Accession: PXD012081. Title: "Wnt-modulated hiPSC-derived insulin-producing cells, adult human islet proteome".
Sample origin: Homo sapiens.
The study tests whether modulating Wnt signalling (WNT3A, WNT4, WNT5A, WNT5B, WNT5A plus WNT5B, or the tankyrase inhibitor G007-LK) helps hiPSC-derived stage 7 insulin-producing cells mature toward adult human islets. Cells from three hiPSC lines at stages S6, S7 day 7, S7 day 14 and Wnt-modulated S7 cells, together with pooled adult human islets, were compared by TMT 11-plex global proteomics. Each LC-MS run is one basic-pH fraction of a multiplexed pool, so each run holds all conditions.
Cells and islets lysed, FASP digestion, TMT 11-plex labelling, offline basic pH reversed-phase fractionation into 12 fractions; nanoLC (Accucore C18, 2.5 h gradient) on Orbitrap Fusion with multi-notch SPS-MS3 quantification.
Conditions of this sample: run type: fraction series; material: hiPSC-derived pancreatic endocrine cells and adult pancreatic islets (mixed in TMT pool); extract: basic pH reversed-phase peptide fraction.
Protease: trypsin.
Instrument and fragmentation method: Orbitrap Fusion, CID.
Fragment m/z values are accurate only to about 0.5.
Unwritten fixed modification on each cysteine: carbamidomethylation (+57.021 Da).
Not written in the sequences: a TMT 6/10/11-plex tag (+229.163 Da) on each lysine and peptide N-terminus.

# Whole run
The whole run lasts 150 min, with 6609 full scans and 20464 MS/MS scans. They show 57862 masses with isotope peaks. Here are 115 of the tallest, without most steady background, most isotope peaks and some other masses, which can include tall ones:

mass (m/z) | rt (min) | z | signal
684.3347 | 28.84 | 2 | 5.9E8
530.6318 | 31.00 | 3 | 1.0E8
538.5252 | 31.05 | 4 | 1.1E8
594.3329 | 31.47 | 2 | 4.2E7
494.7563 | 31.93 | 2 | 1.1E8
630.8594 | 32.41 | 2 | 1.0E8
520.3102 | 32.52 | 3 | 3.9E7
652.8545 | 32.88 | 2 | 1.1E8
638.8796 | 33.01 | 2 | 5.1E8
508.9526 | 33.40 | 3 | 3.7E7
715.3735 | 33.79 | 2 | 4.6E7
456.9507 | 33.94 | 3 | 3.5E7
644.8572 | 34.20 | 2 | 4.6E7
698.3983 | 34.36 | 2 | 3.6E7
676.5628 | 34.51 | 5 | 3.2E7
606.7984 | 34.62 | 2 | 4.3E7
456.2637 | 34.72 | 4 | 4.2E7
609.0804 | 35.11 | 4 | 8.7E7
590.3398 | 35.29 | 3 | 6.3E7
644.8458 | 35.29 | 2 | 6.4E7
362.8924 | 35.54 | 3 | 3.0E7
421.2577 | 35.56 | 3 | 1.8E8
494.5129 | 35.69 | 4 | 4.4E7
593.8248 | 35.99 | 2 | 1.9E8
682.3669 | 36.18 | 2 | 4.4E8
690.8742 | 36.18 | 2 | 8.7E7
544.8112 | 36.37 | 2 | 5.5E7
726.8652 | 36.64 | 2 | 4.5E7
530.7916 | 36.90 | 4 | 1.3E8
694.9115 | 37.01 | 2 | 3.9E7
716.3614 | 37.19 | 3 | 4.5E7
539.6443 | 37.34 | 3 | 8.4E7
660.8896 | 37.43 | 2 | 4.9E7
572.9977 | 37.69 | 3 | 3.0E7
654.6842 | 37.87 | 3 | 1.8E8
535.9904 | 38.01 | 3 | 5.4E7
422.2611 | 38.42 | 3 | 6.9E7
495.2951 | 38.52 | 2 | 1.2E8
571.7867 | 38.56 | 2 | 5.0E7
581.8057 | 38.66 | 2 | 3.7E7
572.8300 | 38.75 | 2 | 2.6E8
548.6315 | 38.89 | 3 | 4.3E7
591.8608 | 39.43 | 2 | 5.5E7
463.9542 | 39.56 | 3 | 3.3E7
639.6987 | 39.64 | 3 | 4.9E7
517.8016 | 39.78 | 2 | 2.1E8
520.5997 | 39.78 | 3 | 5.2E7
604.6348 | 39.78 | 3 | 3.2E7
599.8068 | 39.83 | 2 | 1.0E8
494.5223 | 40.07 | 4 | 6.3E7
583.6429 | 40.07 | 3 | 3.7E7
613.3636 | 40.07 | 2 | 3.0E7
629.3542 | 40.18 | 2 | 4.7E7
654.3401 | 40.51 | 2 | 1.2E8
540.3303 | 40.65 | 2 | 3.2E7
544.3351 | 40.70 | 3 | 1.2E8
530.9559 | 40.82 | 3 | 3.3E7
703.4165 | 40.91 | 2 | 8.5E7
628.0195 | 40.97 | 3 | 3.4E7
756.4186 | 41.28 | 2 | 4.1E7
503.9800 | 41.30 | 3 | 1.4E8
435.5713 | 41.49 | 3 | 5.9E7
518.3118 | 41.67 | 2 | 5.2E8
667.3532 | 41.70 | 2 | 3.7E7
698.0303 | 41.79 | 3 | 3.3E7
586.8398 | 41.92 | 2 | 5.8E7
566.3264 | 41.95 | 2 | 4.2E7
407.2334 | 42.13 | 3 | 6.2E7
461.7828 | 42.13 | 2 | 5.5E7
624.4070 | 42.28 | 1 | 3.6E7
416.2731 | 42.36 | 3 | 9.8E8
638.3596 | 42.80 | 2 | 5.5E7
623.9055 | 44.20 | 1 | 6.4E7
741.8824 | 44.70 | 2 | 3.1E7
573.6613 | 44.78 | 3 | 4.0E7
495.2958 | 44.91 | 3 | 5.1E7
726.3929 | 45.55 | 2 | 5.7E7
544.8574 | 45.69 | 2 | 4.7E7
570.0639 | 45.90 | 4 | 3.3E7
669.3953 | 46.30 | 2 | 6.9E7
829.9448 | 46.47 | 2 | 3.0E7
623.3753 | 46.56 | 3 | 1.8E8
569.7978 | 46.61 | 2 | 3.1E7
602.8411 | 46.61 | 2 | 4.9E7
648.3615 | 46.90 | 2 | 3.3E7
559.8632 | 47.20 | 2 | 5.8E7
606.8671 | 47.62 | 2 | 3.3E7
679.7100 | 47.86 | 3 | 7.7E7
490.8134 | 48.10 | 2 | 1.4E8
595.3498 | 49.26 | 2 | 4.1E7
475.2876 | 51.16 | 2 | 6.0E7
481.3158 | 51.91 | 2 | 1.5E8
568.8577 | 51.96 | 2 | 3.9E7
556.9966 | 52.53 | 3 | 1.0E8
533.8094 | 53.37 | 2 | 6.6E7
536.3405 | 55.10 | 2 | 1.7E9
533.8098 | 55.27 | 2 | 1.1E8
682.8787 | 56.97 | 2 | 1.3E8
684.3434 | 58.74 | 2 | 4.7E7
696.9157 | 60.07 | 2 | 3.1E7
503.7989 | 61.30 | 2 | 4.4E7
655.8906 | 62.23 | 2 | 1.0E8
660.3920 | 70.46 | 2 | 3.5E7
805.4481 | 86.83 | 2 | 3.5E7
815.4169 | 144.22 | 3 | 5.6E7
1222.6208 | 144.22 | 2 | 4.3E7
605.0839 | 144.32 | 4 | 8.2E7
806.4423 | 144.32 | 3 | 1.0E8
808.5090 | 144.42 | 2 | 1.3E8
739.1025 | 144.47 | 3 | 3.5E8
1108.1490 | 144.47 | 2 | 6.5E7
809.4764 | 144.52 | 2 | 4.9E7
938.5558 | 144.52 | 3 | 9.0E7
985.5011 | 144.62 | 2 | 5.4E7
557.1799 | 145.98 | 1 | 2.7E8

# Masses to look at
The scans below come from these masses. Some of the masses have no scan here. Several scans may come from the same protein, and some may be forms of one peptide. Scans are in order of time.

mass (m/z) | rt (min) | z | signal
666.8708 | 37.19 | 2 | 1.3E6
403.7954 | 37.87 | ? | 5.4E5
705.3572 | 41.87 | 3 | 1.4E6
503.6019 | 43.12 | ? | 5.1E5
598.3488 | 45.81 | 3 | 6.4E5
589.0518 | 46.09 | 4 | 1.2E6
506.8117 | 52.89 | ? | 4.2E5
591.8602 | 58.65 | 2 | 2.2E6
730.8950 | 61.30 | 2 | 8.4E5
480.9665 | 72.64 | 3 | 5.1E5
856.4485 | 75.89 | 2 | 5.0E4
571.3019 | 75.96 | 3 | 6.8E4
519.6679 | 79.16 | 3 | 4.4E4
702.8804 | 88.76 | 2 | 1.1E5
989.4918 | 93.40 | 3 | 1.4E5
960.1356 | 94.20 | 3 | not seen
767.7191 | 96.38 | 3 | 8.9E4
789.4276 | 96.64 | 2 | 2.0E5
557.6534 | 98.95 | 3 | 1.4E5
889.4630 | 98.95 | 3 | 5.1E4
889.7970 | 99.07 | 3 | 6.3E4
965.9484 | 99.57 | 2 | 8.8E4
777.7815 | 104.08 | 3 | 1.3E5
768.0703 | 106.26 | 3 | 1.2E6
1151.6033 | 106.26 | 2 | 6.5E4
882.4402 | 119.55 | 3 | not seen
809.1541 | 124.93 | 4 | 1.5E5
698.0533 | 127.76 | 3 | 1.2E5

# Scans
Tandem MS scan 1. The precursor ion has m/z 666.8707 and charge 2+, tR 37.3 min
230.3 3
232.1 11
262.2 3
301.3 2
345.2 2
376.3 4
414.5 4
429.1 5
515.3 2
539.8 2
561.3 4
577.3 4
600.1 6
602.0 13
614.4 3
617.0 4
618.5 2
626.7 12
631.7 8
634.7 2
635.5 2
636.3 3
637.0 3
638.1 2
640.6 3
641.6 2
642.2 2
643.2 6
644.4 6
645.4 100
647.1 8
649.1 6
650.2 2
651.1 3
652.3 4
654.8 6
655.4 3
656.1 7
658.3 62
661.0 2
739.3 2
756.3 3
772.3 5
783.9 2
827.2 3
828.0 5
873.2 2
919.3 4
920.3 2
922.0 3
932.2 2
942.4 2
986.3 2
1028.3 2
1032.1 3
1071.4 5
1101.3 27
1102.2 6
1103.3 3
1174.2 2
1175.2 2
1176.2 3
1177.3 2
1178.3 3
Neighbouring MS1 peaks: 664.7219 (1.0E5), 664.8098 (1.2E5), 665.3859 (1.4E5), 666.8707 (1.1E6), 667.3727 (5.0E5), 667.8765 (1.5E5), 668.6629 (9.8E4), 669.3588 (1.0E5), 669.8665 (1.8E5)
Proposed peptide: AITQETIN[+0.9840]GR (99%)
Protein: Keratin, type I cytoskeletal 23 (KRT23, Q9C075) (or a close relative), a common contaminant
Peak annotations: 232.1: y2 +GR, 561.3: y5 +TIN[+0.9840], 919.3: y8 +TQE, 643.2: b4, 772.3: b5 +E, 1101.3: b8 +TIN[+0.9840], 920.3: y8 13C, 1102.2: b8 13C

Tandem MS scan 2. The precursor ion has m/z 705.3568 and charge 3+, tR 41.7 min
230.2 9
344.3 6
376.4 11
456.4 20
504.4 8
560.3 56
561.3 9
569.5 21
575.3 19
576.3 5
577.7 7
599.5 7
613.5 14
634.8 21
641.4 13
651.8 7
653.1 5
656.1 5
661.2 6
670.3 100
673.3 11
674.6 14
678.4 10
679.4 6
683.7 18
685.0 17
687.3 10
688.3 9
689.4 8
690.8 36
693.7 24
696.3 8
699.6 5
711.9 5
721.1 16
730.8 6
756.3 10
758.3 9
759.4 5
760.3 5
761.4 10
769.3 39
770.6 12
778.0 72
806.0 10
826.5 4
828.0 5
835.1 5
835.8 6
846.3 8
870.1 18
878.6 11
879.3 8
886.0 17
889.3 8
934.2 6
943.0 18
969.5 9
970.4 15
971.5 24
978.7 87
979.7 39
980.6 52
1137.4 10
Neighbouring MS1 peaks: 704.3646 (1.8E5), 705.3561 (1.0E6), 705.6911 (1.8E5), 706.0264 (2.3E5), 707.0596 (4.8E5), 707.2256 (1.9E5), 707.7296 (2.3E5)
Proposed peptide: NTDQASMPENTVAQK plus a sodium ion in place of a proton (+21.982 Da), site not determined (90%)
Protein: Myosin-10 (MYH10, P35580)
Peak annotations: 376.4: y1 +K, 504.4: y2 +Q, 575.3: y3 +A, 674.6: y4 +V, 569.5: y8 2+, 634.8: y9 2+ +M, 678.4: y10 2+ +S, 778.0: y12 2+ +QA, 886.0: y14 2+ +TD, 344.3: b1 +N, 560.3: b3 +TD, 846.3: b6 +QAS, 613.5: b9 2+ +MPE[+21.9819], 670.3: b10 2+ +N, 721.1: b11 2+ +T, 770.6: b12 2+ +V, 806.0: b13 2+ +A, 870.1: b14 2+ +Q, 826.5: y13-H2O 2+, 711.9: b11-H2O 2+, 761.4: b12-H2O 2+, 699.6: precursor-H2O 3+, 561.3: b3 13C, 576.3: y3 13C

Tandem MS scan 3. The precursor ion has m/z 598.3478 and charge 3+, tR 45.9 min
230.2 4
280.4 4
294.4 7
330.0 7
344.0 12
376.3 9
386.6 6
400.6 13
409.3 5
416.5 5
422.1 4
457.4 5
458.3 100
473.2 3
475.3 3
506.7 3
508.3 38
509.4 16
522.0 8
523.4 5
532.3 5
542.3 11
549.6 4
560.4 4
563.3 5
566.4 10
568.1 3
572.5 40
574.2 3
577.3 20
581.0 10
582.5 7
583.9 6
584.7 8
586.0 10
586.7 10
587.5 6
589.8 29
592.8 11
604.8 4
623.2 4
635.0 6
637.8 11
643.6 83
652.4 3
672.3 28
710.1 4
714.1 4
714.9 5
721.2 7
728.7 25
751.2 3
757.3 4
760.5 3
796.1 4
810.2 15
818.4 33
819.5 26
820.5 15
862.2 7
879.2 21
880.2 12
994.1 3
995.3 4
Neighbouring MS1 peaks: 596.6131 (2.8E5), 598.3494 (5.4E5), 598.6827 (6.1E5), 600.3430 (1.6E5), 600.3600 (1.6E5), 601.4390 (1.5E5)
Proposed peptide: KVIDQQN[+0.9840]GLYR (99%)
Protein: Replication protein A 70 kDa DNA-binding subunit (RPA1, P27694)
Peak annotations: 508.3: y4, 623.2: y5 +N[+0.9840], 376.3: y6 2+ +Q, 879.2: y7 +Q, 344.0: b2 2+ +KV, 400.6: b3 2+ +I, 458.3: b4 2+ +D, 522.0: b5 2+ +Q, 586.0: b6 2+ +Q, 643.6: b7 2+ +N[+0.9840], 672.3: b8 2+ +G, 728.7: b9 2+ +L, 810.2: b10 2+ +Y, 577.3: b6-NH3 2+ or b6-H2O 2+, 509.4: y4 13C, 880.2: y7 13C

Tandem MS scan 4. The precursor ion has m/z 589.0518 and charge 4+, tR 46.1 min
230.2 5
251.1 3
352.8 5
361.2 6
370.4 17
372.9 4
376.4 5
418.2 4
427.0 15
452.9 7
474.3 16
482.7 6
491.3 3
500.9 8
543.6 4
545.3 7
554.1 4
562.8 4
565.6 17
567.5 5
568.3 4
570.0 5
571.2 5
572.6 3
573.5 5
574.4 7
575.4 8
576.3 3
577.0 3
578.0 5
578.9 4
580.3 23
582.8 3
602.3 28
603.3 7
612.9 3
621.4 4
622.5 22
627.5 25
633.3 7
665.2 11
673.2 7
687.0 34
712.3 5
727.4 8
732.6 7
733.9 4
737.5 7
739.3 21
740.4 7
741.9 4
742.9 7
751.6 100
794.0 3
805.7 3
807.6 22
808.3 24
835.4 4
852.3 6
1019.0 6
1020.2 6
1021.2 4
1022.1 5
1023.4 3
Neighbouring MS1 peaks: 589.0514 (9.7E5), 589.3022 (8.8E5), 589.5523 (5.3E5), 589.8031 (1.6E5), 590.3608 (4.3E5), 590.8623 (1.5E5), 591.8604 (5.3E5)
Proposed peptide: TRQEQGAENEELHQLWR (99%)
Protein: Superkiller complex protein 3 (SKIC3, Q6PGP7)
Peak annotations: 361.2: y2 +WR, 474.3: y3 +L, 602.3: y4 +Q, 739.3: y5 +H, 370.4: y5 2+, 852.3: y6 +L, 427.0: y6 2+, 612.9: y9 2+ +NEE, 580.3: y14 3+, 565.6: b8 2+, 622.5: b9 2+ +N, 687.0: b10 2+ +E, 751.6: b11 2+ +E, 808.3: b12 2+ +L, 627.5: b14 3+ +HQ, 665.2: b15 3+ +L, 603.3: y4 13C, 740.4: y5 13C

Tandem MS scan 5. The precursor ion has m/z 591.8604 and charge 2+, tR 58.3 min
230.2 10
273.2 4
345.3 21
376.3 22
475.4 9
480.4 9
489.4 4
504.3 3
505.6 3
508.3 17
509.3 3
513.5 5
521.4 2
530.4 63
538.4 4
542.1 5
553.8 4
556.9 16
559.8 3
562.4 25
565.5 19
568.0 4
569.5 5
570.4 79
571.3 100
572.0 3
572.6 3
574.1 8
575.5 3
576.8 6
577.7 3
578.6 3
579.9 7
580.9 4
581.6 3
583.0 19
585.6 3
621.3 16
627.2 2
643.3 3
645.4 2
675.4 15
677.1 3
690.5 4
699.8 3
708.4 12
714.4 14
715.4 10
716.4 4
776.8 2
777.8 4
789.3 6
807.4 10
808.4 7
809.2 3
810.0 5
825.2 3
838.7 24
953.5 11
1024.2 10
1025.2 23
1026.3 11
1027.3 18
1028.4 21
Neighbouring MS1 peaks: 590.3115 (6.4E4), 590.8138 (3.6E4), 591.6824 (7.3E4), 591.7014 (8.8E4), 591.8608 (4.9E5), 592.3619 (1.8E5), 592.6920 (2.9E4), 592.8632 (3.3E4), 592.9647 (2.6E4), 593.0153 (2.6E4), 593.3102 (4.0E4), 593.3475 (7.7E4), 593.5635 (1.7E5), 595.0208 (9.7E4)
Proposed peptide: no peptide assigned

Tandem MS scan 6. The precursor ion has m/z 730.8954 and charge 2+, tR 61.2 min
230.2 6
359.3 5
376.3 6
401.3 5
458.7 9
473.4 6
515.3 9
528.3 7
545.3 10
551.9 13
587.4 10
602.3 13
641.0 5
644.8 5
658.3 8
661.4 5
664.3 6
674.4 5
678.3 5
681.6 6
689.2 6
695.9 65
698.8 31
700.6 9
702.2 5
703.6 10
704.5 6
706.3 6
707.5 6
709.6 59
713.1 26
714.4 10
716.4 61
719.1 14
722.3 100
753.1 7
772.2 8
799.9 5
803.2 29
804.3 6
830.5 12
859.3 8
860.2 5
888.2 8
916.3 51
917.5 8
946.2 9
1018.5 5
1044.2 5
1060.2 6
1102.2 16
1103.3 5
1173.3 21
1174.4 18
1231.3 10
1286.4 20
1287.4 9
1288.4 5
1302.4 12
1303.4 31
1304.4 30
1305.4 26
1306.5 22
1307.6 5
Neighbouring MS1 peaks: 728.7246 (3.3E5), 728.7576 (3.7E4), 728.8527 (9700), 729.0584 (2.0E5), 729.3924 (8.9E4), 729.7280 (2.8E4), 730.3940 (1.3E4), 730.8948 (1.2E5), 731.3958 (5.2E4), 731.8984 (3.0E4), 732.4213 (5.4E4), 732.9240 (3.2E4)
Proposed peptide: GNNSSNIWALR (99%)
Protein: Beta-adducin (ADD2, P35612)
Peak annotations: 359.3: y3 +ALR, 545.3: y4 +W, 658.3: y5 +I, 772.2: y6 +N, 859.3: y7 +S, 946.2: y8 +S, 515.3: b3 +GNN, 602.3: b4 +S, 689.2: b5 +S, 803.2: b6 +N, 916.3: b7 +I, 1102.2: b8 +W, 1173.3: b9 +A, 1286.4: b10 +L, 804.3: b6 13C, 860.2: y7 13C, 917.5: b7 13C, 1103.3: b8 13C, 1287.4: b10 13C

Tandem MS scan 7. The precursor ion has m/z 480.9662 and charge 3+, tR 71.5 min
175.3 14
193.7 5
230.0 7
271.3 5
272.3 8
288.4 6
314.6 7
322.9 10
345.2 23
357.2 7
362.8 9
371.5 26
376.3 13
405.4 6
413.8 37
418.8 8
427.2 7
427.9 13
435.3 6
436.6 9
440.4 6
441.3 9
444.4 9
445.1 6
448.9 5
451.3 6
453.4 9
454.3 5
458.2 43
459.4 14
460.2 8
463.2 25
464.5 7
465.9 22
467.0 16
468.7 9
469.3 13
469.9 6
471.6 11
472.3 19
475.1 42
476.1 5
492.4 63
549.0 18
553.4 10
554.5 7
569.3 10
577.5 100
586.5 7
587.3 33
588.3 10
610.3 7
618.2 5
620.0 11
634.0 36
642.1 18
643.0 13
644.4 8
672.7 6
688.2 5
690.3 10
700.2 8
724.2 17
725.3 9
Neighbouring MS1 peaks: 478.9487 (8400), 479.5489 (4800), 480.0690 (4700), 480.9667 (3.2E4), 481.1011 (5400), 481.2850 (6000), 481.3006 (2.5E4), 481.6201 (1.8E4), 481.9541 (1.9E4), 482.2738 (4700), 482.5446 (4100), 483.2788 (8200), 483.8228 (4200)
Proposed peptide: RAIGNIELGIR (98%)
Protein: Microtubule-associated protein 1B (MAP1B, P46821)
Peak annotations: 345.2: y3 +GIR, 458.2: y4 +L, 587.3: y5 +E, 436.6: y8 2+ +GNI, 371.5: b5 2+, 492.4: b7 2+ +IE, 549.0: b8 2+ +L, 577.5: b9 2+ +G, 634.0: b10 2+ +I, 441.3: y4-NH3, 553.4: b3-NH3, 475.1: precursor-H2O 3+, 459.4: y4 13C, 588.3: y5 13C

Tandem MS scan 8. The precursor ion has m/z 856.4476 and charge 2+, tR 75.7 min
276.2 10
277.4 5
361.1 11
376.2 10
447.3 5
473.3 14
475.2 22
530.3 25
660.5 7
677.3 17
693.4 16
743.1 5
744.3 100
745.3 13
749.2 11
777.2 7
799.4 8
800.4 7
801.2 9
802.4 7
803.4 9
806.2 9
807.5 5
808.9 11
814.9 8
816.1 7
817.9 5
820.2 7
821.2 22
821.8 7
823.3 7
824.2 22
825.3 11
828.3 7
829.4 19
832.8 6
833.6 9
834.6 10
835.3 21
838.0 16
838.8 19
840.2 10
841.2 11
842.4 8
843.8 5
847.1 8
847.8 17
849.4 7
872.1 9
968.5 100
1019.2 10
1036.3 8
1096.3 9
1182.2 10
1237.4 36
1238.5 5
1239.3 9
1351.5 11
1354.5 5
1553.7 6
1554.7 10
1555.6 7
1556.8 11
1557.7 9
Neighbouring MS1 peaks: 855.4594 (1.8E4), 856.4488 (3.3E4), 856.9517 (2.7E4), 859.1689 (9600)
Proposed peptide: MNPGDGAFYGPK (99%)
Protein: Threonine--tRNA ligase 2, cytoplasmic (TARS3, A2RTX5)
Peak annotations: 376.2: y1 +K, 473.3: y2 +P, 530.3: y3 +G, 693.4: y4 +Y, 968.5: y7 +GAF, 1237.4: y10 +PGD, 1351.5: y11 +N, 361.1: b1 +M, 475.2: b2 +N, 744.3: b5 +PGD, 823.3: y5-NH3, 447.3: a2, 745.3: b5 13C, 1238.5: y10 13C

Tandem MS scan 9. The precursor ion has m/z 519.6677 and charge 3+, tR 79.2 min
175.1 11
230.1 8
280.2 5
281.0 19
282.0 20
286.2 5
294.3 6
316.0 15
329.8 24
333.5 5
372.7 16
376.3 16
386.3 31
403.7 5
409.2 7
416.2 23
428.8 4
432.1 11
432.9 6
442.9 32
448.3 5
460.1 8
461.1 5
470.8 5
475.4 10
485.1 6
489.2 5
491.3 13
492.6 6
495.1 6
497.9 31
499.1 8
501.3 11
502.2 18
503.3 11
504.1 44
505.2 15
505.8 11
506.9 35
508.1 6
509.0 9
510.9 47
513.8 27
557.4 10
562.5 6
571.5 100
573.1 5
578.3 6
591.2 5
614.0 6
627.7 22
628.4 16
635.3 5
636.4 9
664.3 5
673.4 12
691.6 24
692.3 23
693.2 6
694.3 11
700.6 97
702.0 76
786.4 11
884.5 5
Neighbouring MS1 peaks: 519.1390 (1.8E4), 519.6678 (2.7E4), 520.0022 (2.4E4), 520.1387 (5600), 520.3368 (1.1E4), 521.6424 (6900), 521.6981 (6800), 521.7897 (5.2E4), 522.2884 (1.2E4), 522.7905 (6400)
Proposed peptide: KALLQELQR (99%)
Protein: Adenine DNA glycosylase (MUTYH, Q9UIF7)
Peak annotations: 175.1: y1 +R, 416.2: y3 +LQ, 673.4: y5 +QE, 786.4: y6 +L, 294.3: b1 2+ +K, 329.8: b2 2+ +A, 386.3: b3 2+ +L, 884.5: b4 +L, 442.9: b4 2+, 506.9: b5 2+ +Q, 571.5: b6 2+ +E, 628.4: b7 2+ +L, 692.3: b8 2+ +Q, 286.2: y2-NH3, 497.9: b5-H2O 2+, 513.8: precursor-H2O 3+

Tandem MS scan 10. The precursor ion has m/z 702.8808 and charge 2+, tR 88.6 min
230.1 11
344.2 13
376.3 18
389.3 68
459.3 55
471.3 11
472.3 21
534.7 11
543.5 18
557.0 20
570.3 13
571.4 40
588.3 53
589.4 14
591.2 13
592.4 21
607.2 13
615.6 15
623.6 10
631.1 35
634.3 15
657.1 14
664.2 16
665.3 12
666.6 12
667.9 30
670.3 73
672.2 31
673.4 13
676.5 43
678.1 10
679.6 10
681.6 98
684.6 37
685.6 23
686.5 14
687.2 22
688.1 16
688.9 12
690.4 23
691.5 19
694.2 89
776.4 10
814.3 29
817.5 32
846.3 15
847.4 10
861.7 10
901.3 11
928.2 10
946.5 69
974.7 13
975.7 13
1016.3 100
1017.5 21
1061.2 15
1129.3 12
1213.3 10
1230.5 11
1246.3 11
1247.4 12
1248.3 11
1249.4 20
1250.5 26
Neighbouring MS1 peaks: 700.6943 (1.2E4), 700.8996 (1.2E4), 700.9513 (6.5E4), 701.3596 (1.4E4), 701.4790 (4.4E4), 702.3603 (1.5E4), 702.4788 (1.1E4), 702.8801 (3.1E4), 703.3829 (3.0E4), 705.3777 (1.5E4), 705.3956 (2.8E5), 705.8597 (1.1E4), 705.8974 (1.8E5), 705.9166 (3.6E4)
Proposed peptide: NDELLSDLTR (99%)
Protein: Pleckstrin homology-like domain family B member 2 (PHLDB2, Q86SQ0)
Peak annotations: 389.3: y3 +LTR, 591.2: y5 +SD, 817.5: y7 +LL, 946.5: y8 +E, 344.2: b1 +N, 459.3: b2 +D, 588.3: b3 +E, 814.3: b5 +LL, 901.3: b6 +S, 570.3: b3-H2O, 694.2: precursor-H2O 2+, 589.4: b3 13C

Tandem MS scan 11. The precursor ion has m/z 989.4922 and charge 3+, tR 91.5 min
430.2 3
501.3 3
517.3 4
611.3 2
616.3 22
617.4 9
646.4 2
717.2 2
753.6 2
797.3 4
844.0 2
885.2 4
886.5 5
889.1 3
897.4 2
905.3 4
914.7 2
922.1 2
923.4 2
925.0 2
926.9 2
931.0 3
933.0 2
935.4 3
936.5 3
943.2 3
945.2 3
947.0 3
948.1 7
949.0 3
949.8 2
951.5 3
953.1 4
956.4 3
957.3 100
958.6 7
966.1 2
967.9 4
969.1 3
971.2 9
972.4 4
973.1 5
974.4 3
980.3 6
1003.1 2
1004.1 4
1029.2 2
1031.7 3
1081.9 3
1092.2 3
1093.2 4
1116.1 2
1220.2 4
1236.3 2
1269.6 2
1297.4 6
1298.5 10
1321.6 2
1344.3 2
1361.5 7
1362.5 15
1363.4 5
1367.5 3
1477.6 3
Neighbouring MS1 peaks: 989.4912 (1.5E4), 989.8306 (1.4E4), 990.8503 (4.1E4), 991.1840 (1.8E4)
Proposed peptide: GTTATSAQ[+0.9840]ANSTPTSVASVVTSAESPASR (60%); else GTTATSAQAN[+0.9840]STPTSVASVVTSAESPASR (25%)
Protein: Transcriptional repressor p66-alpha (GATAD2A, Q86YP4), if the peptide is right
Peak annotations for the first candidate: 717.2: y7, 1004.1: y10 +VTS, 974.4: y20 2+, 948.1: b8, 1220.2: b11 +ANS, 949.0: b8 13C

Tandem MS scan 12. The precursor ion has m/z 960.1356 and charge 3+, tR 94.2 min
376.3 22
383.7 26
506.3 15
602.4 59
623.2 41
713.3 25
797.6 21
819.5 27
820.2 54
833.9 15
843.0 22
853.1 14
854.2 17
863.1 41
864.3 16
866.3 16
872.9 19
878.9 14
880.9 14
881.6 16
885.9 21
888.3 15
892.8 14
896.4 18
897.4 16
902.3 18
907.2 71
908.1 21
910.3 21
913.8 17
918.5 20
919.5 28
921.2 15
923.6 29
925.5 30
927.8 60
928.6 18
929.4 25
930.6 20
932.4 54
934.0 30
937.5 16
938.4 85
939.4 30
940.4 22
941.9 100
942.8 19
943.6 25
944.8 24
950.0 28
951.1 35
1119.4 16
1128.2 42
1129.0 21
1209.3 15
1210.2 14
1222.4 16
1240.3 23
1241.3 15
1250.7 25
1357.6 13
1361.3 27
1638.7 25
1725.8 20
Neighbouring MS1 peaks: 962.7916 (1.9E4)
Proposed peptide: DYN[+0.9840]ASASTISPPSSMEEDKFSR (60%)
Protein: Microtubule-associated protein 1B (MAP1B, P46821), if the peptide is right
Peak annotations: 383.7: y4 2+, 881.6: y5 +D, 1357.6: y9, 1638.7: y12 +PPS, 820.2: y12 2+, 1725.8: y13 +S, 863.1: y13 2+, 1128.2: y19 2+, 623.2: b3 +DYN[+0.9840]

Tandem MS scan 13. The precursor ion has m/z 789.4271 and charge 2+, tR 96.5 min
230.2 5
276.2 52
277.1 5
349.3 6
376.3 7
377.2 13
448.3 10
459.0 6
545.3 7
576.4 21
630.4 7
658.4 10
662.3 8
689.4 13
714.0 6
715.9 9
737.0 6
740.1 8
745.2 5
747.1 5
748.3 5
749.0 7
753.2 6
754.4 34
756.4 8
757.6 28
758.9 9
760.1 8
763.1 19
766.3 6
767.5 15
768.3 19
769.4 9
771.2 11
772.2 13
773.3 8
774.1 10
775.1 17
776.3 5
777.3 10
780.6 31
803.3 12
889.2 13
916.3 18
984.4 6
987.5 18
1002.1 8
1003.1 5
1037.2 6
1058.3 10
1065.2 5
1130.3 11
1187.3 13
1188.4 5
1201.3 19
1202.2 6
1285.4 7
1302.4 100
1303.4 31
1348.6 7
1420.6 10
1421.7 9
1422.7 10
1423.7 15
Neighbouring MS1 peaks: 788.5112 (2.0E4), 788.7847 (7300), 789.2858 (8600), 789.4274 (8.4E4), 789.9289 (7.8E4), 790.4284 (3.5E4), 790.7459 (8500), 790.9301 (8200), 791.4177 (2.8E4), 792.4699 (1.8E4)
Proposed peptide: FAQLNLAAEDTR (99%)
Protein: Contactin-2 (CNTN2, Q02246)
Peak annotations: 276.2: y2 +TR, 662.3: y6, 775.1: y7 +L, 889.2: y8 +N, 1002.1: y9 +L, 1130.3: y10 +Q, 1201.3: y11 +A, 377.2: b1 +F, 448.3: b2 +A, 576.4: b3 +Q, 689.4: b4 +L, 803.3: b5 +N, 916.3: b6 +L, 987.5: b7 +A, 1058.3: b8 +A, 1187.3: b9 +E, 1302.4: b10 +D, 984.4: y9-H2O, 1285.4: b10-NH3, 349.3: a1, 780.6: precursor-H2O 2+, 776.3: y7 13C, 1003.1: y9 13C, 1188.4: b9 13C, 1202.2: y11 13C, 1303.4: b10 13C

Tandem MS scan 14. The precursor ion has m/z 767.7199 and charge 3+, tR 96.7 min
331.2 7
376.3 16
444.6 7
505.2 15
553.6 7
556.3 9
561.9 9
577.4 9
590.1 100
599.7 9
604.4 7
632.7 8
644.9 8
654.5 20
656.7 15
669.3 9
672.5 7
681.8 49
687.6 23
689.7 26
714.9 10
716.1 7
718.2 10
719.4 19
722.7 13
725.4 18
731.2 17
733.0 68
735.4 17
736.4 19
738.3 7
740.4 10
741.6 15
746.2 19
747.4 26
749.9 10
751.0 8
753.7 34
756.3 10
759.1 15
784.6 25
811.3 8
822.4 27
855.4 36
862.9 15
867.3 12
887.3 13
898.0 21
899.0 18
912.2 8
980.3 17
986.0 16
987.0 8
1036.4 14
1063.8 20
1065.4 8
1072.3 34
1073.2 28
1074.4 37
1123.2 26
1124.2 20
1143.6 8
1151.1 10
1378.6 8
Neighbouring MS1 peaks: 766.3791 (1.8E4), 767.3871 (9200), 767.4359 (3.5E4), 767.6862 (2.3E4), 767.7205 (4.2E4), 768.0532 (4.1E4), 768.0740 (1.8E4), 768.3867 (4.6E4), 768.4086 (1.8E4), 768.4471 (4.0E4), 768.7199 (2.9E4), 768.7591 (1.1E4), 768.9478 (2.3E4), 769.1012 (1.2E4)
Proposed peptide: TFVGTCLDMCPEKER (99%)
Protein: Germinal-center associated nuclear protein (MCM3AP, O60318)
Peak annotations: 887.3: y5, 590.1: y7 2+ +MC, 862.9: y12 2+, 986.0: y14 2+ +FV, 331.2: b1 +T, 577.4: b3 +FV, 735.4: b5 +GT, 505.2: b7 2+ +CL, 756.3: b11 2+, 747.4: b11-H2O 2+

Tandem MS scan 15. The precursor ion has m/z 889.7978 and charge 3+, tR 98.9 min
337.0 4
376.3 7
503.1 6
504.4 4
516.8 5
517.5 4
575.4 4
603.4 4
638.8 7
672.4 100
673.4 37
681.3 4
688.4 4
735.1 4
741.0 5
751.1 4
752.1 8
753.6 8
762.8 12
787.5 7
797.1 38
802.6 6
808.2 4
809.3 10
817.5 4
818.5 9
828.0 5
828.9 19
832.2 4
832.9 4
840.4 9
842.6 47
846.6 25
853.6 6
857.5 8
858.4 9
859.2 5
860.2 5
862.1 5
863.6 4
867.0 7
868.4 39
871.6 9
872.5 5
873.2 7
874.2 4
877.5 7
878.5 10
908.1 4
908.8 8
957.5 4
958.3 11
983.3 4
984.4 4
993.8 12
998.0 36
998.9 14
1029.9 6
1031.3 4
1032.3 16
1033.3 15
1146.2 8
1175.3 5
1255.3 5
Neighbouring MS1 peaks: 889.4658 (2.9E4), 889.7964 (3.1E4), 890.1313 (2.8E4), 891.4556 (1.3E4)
Proposed peptide: EKCGVPFSCCVPDPAQK as its M+1 isotope (99%)
Protein: Tetraspanin-14 (TSPAN14, Q8NG11)
Peak annotations: 376.3: y1 +K, 504.4: y2 +Q, 575.4: y3 +A, 672.4: y4 +P, 787.5: y5 +D, 762.8: b9 2+, 842.6: b10 2+ +C, 998.0: b13 2+ +VPD, 809.3: y12-H2O 2+ or y12-NH3 2+, 858.4: b3-H2O or y13-H2O 2+, 673.4: y4 13C

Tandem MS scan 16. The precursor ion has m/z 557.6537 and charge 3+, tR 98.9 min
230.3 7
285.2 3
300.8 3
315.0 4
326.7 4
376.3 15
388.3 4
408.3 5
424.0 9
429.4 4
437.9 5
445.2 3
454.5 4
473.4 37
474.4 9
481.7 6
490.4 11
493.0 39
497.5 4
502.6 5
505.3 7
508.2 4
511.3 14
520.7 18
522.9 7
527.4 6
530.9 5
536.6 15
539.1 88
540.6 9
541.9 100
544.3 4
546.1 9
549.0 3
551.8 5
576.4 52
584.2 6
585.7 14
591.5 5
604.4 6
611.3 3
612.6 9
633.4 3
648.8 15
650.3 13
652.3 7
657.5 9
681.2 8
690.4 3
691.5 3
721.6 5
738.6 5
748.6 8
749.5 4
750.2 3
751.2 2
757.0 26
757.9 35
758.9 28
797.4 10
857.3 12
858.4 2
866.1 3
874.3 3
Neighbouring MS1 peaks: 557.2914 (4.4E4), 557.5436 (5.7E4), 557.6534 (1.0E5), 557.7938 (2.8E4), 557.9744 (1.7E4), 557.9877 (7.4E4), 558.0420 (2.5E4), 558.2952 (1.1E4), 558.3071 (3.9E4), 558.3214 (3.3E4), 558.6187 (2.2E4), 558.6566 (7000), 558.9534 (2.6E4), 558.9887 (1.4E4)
Proposed peptide: LREFVFCNK (99%)
Protein: Large ribosomal subunit protein bL35m (MRPL35, Q9NZE8)
Peak annotations: 376.3: y1 +K, 490.4: y2 +N, 650.3: y3 +C, 797.4: y4 +F, 388.3: b4 2+, 511.3: b6 2+ +VF, 591.5: b7 2+ +C, 648.8: b8 2+ +N, 473.4: y2-NH3, 474.4: y2-NH3 13C

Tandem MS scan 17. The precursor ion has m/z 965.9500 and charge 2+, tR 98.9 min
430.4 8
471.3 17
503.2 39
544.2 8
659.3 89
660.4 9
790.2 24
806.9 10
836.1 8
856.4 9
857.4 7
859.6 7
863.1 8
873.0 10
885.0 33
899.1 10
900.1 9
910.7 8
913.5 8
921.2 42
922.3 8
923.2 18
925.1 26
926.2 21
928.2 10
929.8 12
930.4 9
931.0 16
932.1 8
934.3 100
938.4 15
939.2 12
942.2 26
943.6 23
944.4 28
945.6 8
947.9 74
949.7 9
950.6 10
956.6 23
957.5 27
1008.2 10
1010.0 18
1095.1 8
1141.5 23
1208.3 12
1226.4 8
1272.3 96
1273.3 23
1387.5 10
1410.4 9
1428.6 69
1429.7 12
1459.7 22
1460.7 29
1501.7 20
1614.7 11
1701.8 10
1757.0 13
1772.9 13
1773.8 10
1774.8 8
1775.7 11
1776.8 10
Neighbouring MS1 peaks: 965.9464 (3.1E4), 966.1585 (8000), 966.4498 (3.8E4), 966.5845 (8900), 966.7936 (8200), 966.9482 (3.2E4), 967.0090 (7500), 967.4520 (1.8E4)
Proposed peptide: SINDMMSSMSDQTVR (99%)
Protein: Dedicator of cytokinesis protein 1 (DOCK1, Q14185)
Peak annotations: 503.2: y4, 836.1: y7 +MSD, 923.2: y8 +S, 1141.5: y10 +MS, 1272.3: y11 +M, 1387.5: y12 +D, 1501.7: y13 +N, 1614.7: y14 +I, 430.4: b2 +SI, 544.2: b3 +N, 659.3: b4 +D, 790.2: b5 +M, 921.2: b6 +M, 1008.2: b7 +S, 1226.4: b9 +SM, 1428.6: b11 +SD, 1208.3: b9-H2O, 1410.4: b11-H2O, 660.4: b4 13C, 922.3: b6 13C, 1273.3: y11 13C, 1429.7: b11 13C

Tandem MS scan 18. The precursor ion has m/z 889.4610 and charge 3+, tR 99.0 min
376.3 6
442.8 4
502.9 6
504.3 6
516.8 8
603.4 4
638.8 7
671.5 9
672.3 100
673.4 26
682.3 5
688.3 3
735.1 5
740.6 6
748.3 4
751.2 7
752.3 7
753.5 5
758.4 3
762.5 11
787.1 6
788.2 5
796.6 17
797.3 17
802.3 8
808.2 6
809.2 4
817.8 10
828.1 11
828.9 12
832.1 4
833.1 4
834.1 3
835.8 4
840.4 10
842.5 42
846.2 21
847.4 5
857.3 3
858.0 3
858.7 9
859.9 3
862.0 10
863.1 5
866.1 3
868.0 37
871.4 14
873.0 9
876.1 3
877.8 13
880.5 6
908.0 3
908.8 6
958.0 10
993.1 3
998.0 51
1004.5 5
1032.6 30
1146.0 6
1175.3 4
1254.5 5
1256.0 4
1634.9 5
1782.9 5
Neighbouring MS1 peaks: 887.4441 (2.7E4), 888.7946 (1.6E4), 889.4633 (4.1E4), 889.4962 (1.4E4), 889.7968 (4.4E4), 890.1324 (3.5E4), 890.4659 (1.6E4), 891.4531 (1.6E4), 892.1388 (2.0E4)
Proposed peptide: EKCGVPFSCCVPDPAQK (99%)
Protein: Tetraspanin-14 (TSPAN14, Q8NG11)
Peak annotations: 376.3: y1 +K, 504.3: y2 +Q, 672.3: y4 +PA, 442.8: y6 2+ +PD, 1634.9: y12, 817.8: y12 2+, 1032.6: b5, 516.8: b5 2+, 638.8: b7 2+ +PF, 682.3: b8 2+ +S, 762.5: b9 2+ +C, 842.5: b10 2+ +C, 1782.9: b11 +V, 998.0: b13 2+ +PD, 688.3: a2, 673.4: y4 13C

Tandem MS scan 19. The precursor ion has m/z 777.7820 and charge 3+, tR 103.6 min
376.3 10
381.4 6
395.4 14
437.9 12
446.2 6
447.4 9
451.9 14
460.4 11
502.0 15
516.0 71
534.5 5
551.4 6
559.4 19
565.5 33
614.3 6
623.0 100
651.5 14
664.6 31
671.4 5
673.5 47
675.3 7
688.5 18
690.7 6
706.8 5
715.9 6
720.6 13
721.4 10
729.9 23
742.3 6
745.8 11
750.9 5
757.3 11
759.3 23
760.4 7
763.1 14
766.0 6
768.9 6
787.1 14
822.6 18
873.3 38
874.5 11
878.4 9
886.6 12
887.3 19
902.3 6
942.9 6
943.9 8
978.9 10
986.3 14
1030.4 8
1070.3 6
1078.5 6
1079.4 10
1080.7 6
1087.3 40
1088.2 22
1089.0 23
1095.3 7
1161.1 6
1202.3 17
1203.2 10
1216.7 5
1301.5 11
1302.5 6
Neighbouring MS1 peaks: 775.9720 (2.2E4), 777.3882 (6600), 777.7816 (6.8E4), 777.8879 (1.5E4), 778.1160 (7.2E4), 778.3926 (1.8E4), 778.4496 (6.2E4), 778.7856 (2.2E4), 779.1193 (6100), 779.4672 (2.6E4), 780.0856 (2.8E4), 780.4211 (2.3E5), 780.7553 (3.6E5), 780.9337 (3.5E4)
Proposed peptide: KTTLQVDTLNAELAAER (99%)
Protein: Myosin-10 (MYH10, P35580)
Peak annotations: 446.2: y4, 759.3: y7 +AEL, 873.3: y8 +N, 986.3: y9 +L, 1087.3: y10 +T, 1301.5: y12 +VD, 651.5: y12 2+, 395.4: b3 2+ +KTT, 902.3: b4 +L, 451.9: b4 2+, 516.0: b5 2+ +Q, 565.5: b6 2+ +V, 623.0: b7 2+ +D, 673.5: b8 2+ +T, 729.9: b9 2+ +L, 787.1: b10 2+ +N, 887.3: b12 2+ +AE, 978.9: b14 2+ +LA, 1079.4: b16 2+ +AE, 742.3: y7-NH3, 664.6: b8-H2O 2+, 1216.7: a7, 559.4: y5 or a1, 688.5: b2 or y6, 822.6: y15 2+ or b11 2+, 760.4: y7 13C, 874.5: y8 13C, 1088.2: y10 13C, 1302.5: y12 13C

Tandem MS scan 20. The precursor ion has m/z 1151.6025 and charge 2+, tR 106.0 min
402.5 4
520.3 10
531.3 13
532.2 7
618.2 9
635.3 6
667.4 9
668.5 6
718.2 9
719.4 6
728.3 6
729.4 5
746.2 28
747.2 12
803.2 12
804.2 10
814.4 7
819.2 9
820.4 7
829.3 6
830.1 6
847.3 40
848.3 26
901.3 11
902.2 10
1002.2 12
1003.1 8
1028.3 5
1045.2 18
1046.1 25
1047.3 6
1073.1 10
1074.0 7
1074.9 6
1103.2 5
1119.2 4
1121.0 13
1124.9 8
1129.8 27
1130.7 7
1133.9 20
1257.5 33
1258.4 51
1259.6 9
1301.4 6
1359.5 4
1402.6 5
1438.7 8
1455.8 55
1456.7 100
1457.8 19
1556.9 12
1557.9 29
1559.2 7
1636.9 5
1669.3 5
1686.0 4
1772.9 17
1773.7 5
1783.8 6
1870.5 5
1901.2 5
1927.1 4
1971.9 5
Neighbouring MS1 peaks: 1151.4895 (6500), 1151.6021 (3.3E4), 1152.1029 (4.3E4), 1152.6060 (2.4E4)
Proposed peptide: TAESQTPTPSATSFFSGK (99%)
Protein: Double-stranded RNA-specific adenosine deaminase (ADAR, P55265)
Peak annotations: 520.3: y3 +SGK, 667.4: y4 +F, 814.4: y5 +F, 901.3: y6 +S, 1002.2: y7 +T, 1073.1: y8 +A, 1257.5: y10 +PS, 1455.8: y12 +PT, 1556.9: y13 +T, 1971.9: y17, 531.3: b3 +TAE, 618.2: b4 +S, 746.2: b5 +Q, 847.3: b6 +T, 1045.2: b8 +PT, 1438.7: y12-NH3, 829.3: b6-H2O, 830.1: b6-NH3, 1028.3: b8-NH3, 718.2: a5, 819.2: a6, 747.2: b5 13C, 848.3: b6 13C, 1003.1: y7 13C, 1074.0: y8 13C

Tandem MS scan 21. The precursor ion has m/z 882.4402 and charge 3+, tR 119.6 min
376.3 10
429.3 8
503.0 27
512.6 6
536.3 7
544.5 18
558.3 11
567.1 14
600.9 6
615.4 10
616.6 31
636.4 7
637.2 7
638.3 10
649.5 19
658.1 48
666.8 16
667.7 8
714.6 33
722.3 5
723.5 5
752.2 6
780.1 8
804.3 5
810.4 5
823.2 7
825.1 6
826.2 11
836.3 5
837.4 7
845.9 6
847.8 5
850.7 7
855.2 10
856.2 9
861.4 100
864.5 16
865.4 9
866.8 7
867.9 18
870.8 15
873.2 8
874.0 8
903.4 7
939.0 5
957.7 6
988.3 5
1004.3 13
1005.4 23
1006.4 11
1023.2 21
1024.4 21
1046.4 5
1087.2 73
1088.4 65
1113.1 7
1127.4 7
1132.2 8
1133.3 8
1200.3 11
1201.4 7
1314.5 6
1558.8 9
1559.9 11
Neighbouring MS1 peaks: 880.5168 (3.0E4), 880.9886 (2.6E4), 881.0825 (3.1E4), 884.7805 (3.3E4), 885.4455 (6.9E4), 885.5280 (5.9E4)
Proposed peptide: AQWGSNMQVTLIPTHDSEVM[+15.9949]R (99%)
Protein: Microtubule-associated protein 1B (MAP1B, P46821)
Peak annotations: 752.2: y6, 1087.2: y9 +PTH, 1200.3: y10 +I, 600.9: y10 2+, 429.3: b2 +AQ, 615.4: b3 +W, 873.2: b6 +GSN, 1004.3: b7 +M, 1132.2: b8 +Q, 616.6: b9 2+ +V, 666.8: b10 2+ +T, 1558.8: b12 +LI, 780.1: b12 2+, 1005.4: b16 2+, 1113.1: b18 2+ +SE, 855.2: b6-H2O, 1314.5: b10-H2O, 714.6: b11-H2O 2+, 1201.4: y10 13C

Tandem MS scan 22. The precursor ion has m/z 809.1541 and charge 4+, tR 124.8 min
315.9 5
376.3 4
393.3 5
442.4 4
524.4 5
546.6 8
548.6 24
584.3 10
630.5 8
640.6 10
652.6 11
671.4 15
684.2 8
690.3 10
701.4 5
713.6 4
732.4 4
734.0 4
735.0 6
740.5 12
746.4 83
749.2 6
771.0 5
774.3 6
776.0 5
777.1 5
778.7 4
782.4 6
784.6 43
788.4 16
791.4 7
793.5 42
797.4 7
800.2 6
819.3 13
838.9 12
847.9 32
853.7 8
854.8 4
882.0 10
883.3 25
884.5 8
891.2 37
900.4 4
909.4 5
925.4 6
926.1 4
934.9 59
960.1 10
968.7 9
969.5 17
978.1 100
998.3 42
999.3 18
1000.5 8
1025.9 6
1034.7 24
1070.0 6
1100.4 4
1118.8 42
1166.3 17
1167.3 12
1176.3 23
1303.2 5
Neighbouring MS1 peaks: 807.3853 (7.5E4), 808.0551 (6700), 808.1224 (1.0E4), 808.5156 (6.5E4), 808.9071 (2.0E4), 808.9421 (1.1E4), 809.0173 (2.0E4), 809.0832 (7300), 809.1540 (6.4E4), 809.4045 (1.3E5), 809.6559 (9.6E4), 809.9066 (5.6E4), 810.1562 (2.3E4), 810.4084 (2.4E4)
Proposed peptide: YMM[+15.9949]IVDPAISSSGPAGSYRPYDEGLRR (65%); else YM[+15.9949]MIVDPAISSSGPAGSYRPYDEGLRR (35%)
Protein: Lysosomal alpha-glucosidase (GAA, P10253)
Peak annotations for the first candidate: 819.3: y14 2+, 891.2: y16 2+ +SG, 934.9: y17 2+ +S, 978.1: y18 2+ +S, 652.6: y18 3+, 1034.7: y19 2+ +I, 1070.0: y20 2+ +A, 1118.8: y21 2+ +P, 746.4: y21 3+, 1176.3: y22 2+ +D, 784.6: y22 3+, 393.3: b1 +Y, 671.4: b3 +MM[+15.9949], 998.3: b6 +IVD, 1166.3: b8 +PA, 882.0: y16-H2O 2+, 847.9: b14 2+ or y15 2+, 883.3: b5 or b15 2+, 999.3: b6 13C, 1167.3: b8 13C

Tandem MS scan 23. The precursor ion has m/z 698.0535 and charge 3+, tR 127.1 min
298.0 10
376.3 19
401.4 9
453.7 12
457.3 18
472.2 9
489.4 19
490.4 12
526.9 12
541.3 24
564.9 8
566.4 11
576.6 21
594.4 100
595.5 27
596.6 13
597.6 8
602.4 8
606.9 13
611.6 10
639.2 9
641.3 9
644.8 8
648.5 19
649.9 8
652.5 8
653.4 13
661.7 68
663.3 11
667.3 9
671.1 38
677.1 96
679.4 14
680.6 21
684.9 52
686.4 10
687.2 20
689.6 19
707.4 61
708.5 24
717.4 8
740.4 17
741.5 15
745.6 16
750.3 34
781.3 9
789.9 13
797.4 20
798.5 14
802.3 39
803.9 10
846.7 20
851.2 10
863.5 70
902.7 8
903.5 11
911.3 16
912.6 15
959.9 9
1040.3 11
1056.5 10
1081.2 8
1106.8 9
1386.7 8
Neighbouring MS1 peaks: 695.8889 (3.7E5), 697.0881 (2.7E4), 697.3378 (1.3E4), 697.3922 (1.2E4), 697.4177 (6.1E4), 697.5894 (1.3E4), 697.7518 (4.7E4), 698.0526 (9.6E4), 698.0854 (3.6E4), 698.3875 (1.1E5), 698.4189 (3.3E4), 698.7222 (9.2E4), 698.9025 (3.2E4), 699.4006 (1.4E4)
Proposed peptide: NLHIPTM[+15.9949]ENGPELILR (99%)
Protein: Branched-chain-amino-acid aminotransferase, mitochondrial (BCAT2, O15382)
Peak annotations: 401.4: y3 +ILR, 740.4: y6 +PEL, 797.4: y7 +G, 911.3: y8 +N, 1040.3: y9 +E, 644.8: y11 2+ +TM[+15.9949], 750.3: y13 2+ +IP, 457.3: b2 +NL, 298.0: b3 2+ +H, 707.4: b4 +I, 526.9: b7 2+ +PTM[+15.9949], 648.5: b9 2+ +EN, 677.1: b10 2+ +G, 789.9: b12 2+ +PE, 846.7: b13 2+ +L, 902.7: b14 2+ +I, 959.9: b15 2+ +L, 639.2: b9-H2O 2+, 566.4: a3, 679.4: a4, 594.4: y10 2+ or b3, 708.5: b4 13C

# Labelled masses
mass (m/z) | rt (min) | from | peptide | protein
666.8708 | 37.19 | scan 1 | AITQETIN[+0.9840]GR | KRT23 (or a close relative), a contaminant
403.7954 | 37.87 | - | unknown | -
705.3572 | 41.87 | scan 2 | NTDQASMPENTVAQK, carrying a sodium ion in place of a proton (+21.982 Da) at an undetermined site | MYH10
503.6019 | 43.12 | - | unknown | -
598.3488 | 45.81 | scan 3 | KVIDQQN[+0.9840]GLYR | RPA1
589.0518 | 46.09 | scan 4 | TRQEQGAENEELHQLWR | SKIC3
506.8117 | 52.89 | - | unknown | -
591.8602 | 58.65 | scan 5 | unknown | -
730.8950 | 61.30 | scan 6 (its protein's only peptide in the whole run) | GNNSSNIWALR | ADD2 (rests on one peptide)
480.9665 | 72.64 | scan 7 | RAIGNIELGIR | MAP1B
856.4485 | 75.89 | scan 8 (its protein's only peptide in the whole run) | MNPGDGAFYGPK | TARS3 (rests on one peptide)
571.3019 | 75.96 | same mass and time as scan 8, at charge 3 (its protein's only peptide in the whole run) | MNPGDGAFYGPK | TARS3 (rests on one peptide)
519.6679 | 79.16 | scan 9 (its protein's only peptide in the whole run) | KALLQELQR | MUTYH (rests on one peptide)
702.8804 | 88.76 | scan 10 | NDELLSDLTR | PHLDB2
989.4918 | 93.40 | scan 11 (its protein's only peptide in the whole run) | GTTATSAQ[+0.9840]ANSTPTSVASVVTSAESPASR (uncertain) | GATAD2A, if the peptide is right (rests on one peptide)
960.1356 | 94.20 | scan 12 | DYN[+0.9840]ASASTISPPSSMEEDKFSR (uncertain) | MAP1B, if the peptide is right
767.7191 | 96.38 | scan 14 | TFVGTCLDMCPEKER | MCM3AP
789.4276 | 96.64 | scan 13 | FAQLNLAAEDTR | CNTN2
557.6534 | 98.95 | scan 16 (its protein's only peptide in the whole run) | LREFVFCNK | MRPL35 (rests on one peptide)
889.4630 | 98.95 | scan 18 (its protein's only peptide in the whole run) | EKCGVPFSCCVPDPAQK | TSPAN14 (rests on one peptide)
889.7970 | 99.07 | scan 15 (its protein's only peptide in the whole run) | EKCGVPFSCCVPDPAQK as its M+1 isotope | TSPAN14 (rests on one peptide)
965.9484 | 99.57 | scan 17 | SINDMMSSMSDQTVR | DOCK1
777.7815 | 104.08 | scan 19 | KTTLQVDTLNAELAAER | MYH10
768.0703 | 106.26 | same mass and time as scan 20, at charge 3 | TAESQTPTPSATSFFSGK | ADAR
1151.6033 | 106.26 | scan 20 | TAESQTPTPSATSFFSGK | ADAR
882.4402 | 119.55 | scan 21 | AQWGSNMQVTLIPTHDSEVM[+15.9949]R | MAP1B
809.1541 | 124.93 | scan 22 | YMM[+15.9949]IVDPAISSSGPAGSYRPYDEGLRR (site uncertain) | GAA
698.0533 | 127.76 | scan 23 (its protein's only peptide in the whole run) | NLHIPTM[+15.9949]ENGPELILR | BCAT2 (rests on one peptide)

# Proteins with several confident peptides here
- Scans 2 and 19: 2 peptides of Myosin-10 (MYH10, P35580). These scans cover residues 366-380 and 1761-1777 of its 1976 residues.
- Scans 7 and 21: 2 peptides of Microtubule-associated protein 1B (MAP1B, P46821). These scans cover residues 54-64 and 2410-2430 of its 2468 residues. Scan 12 may belong here too.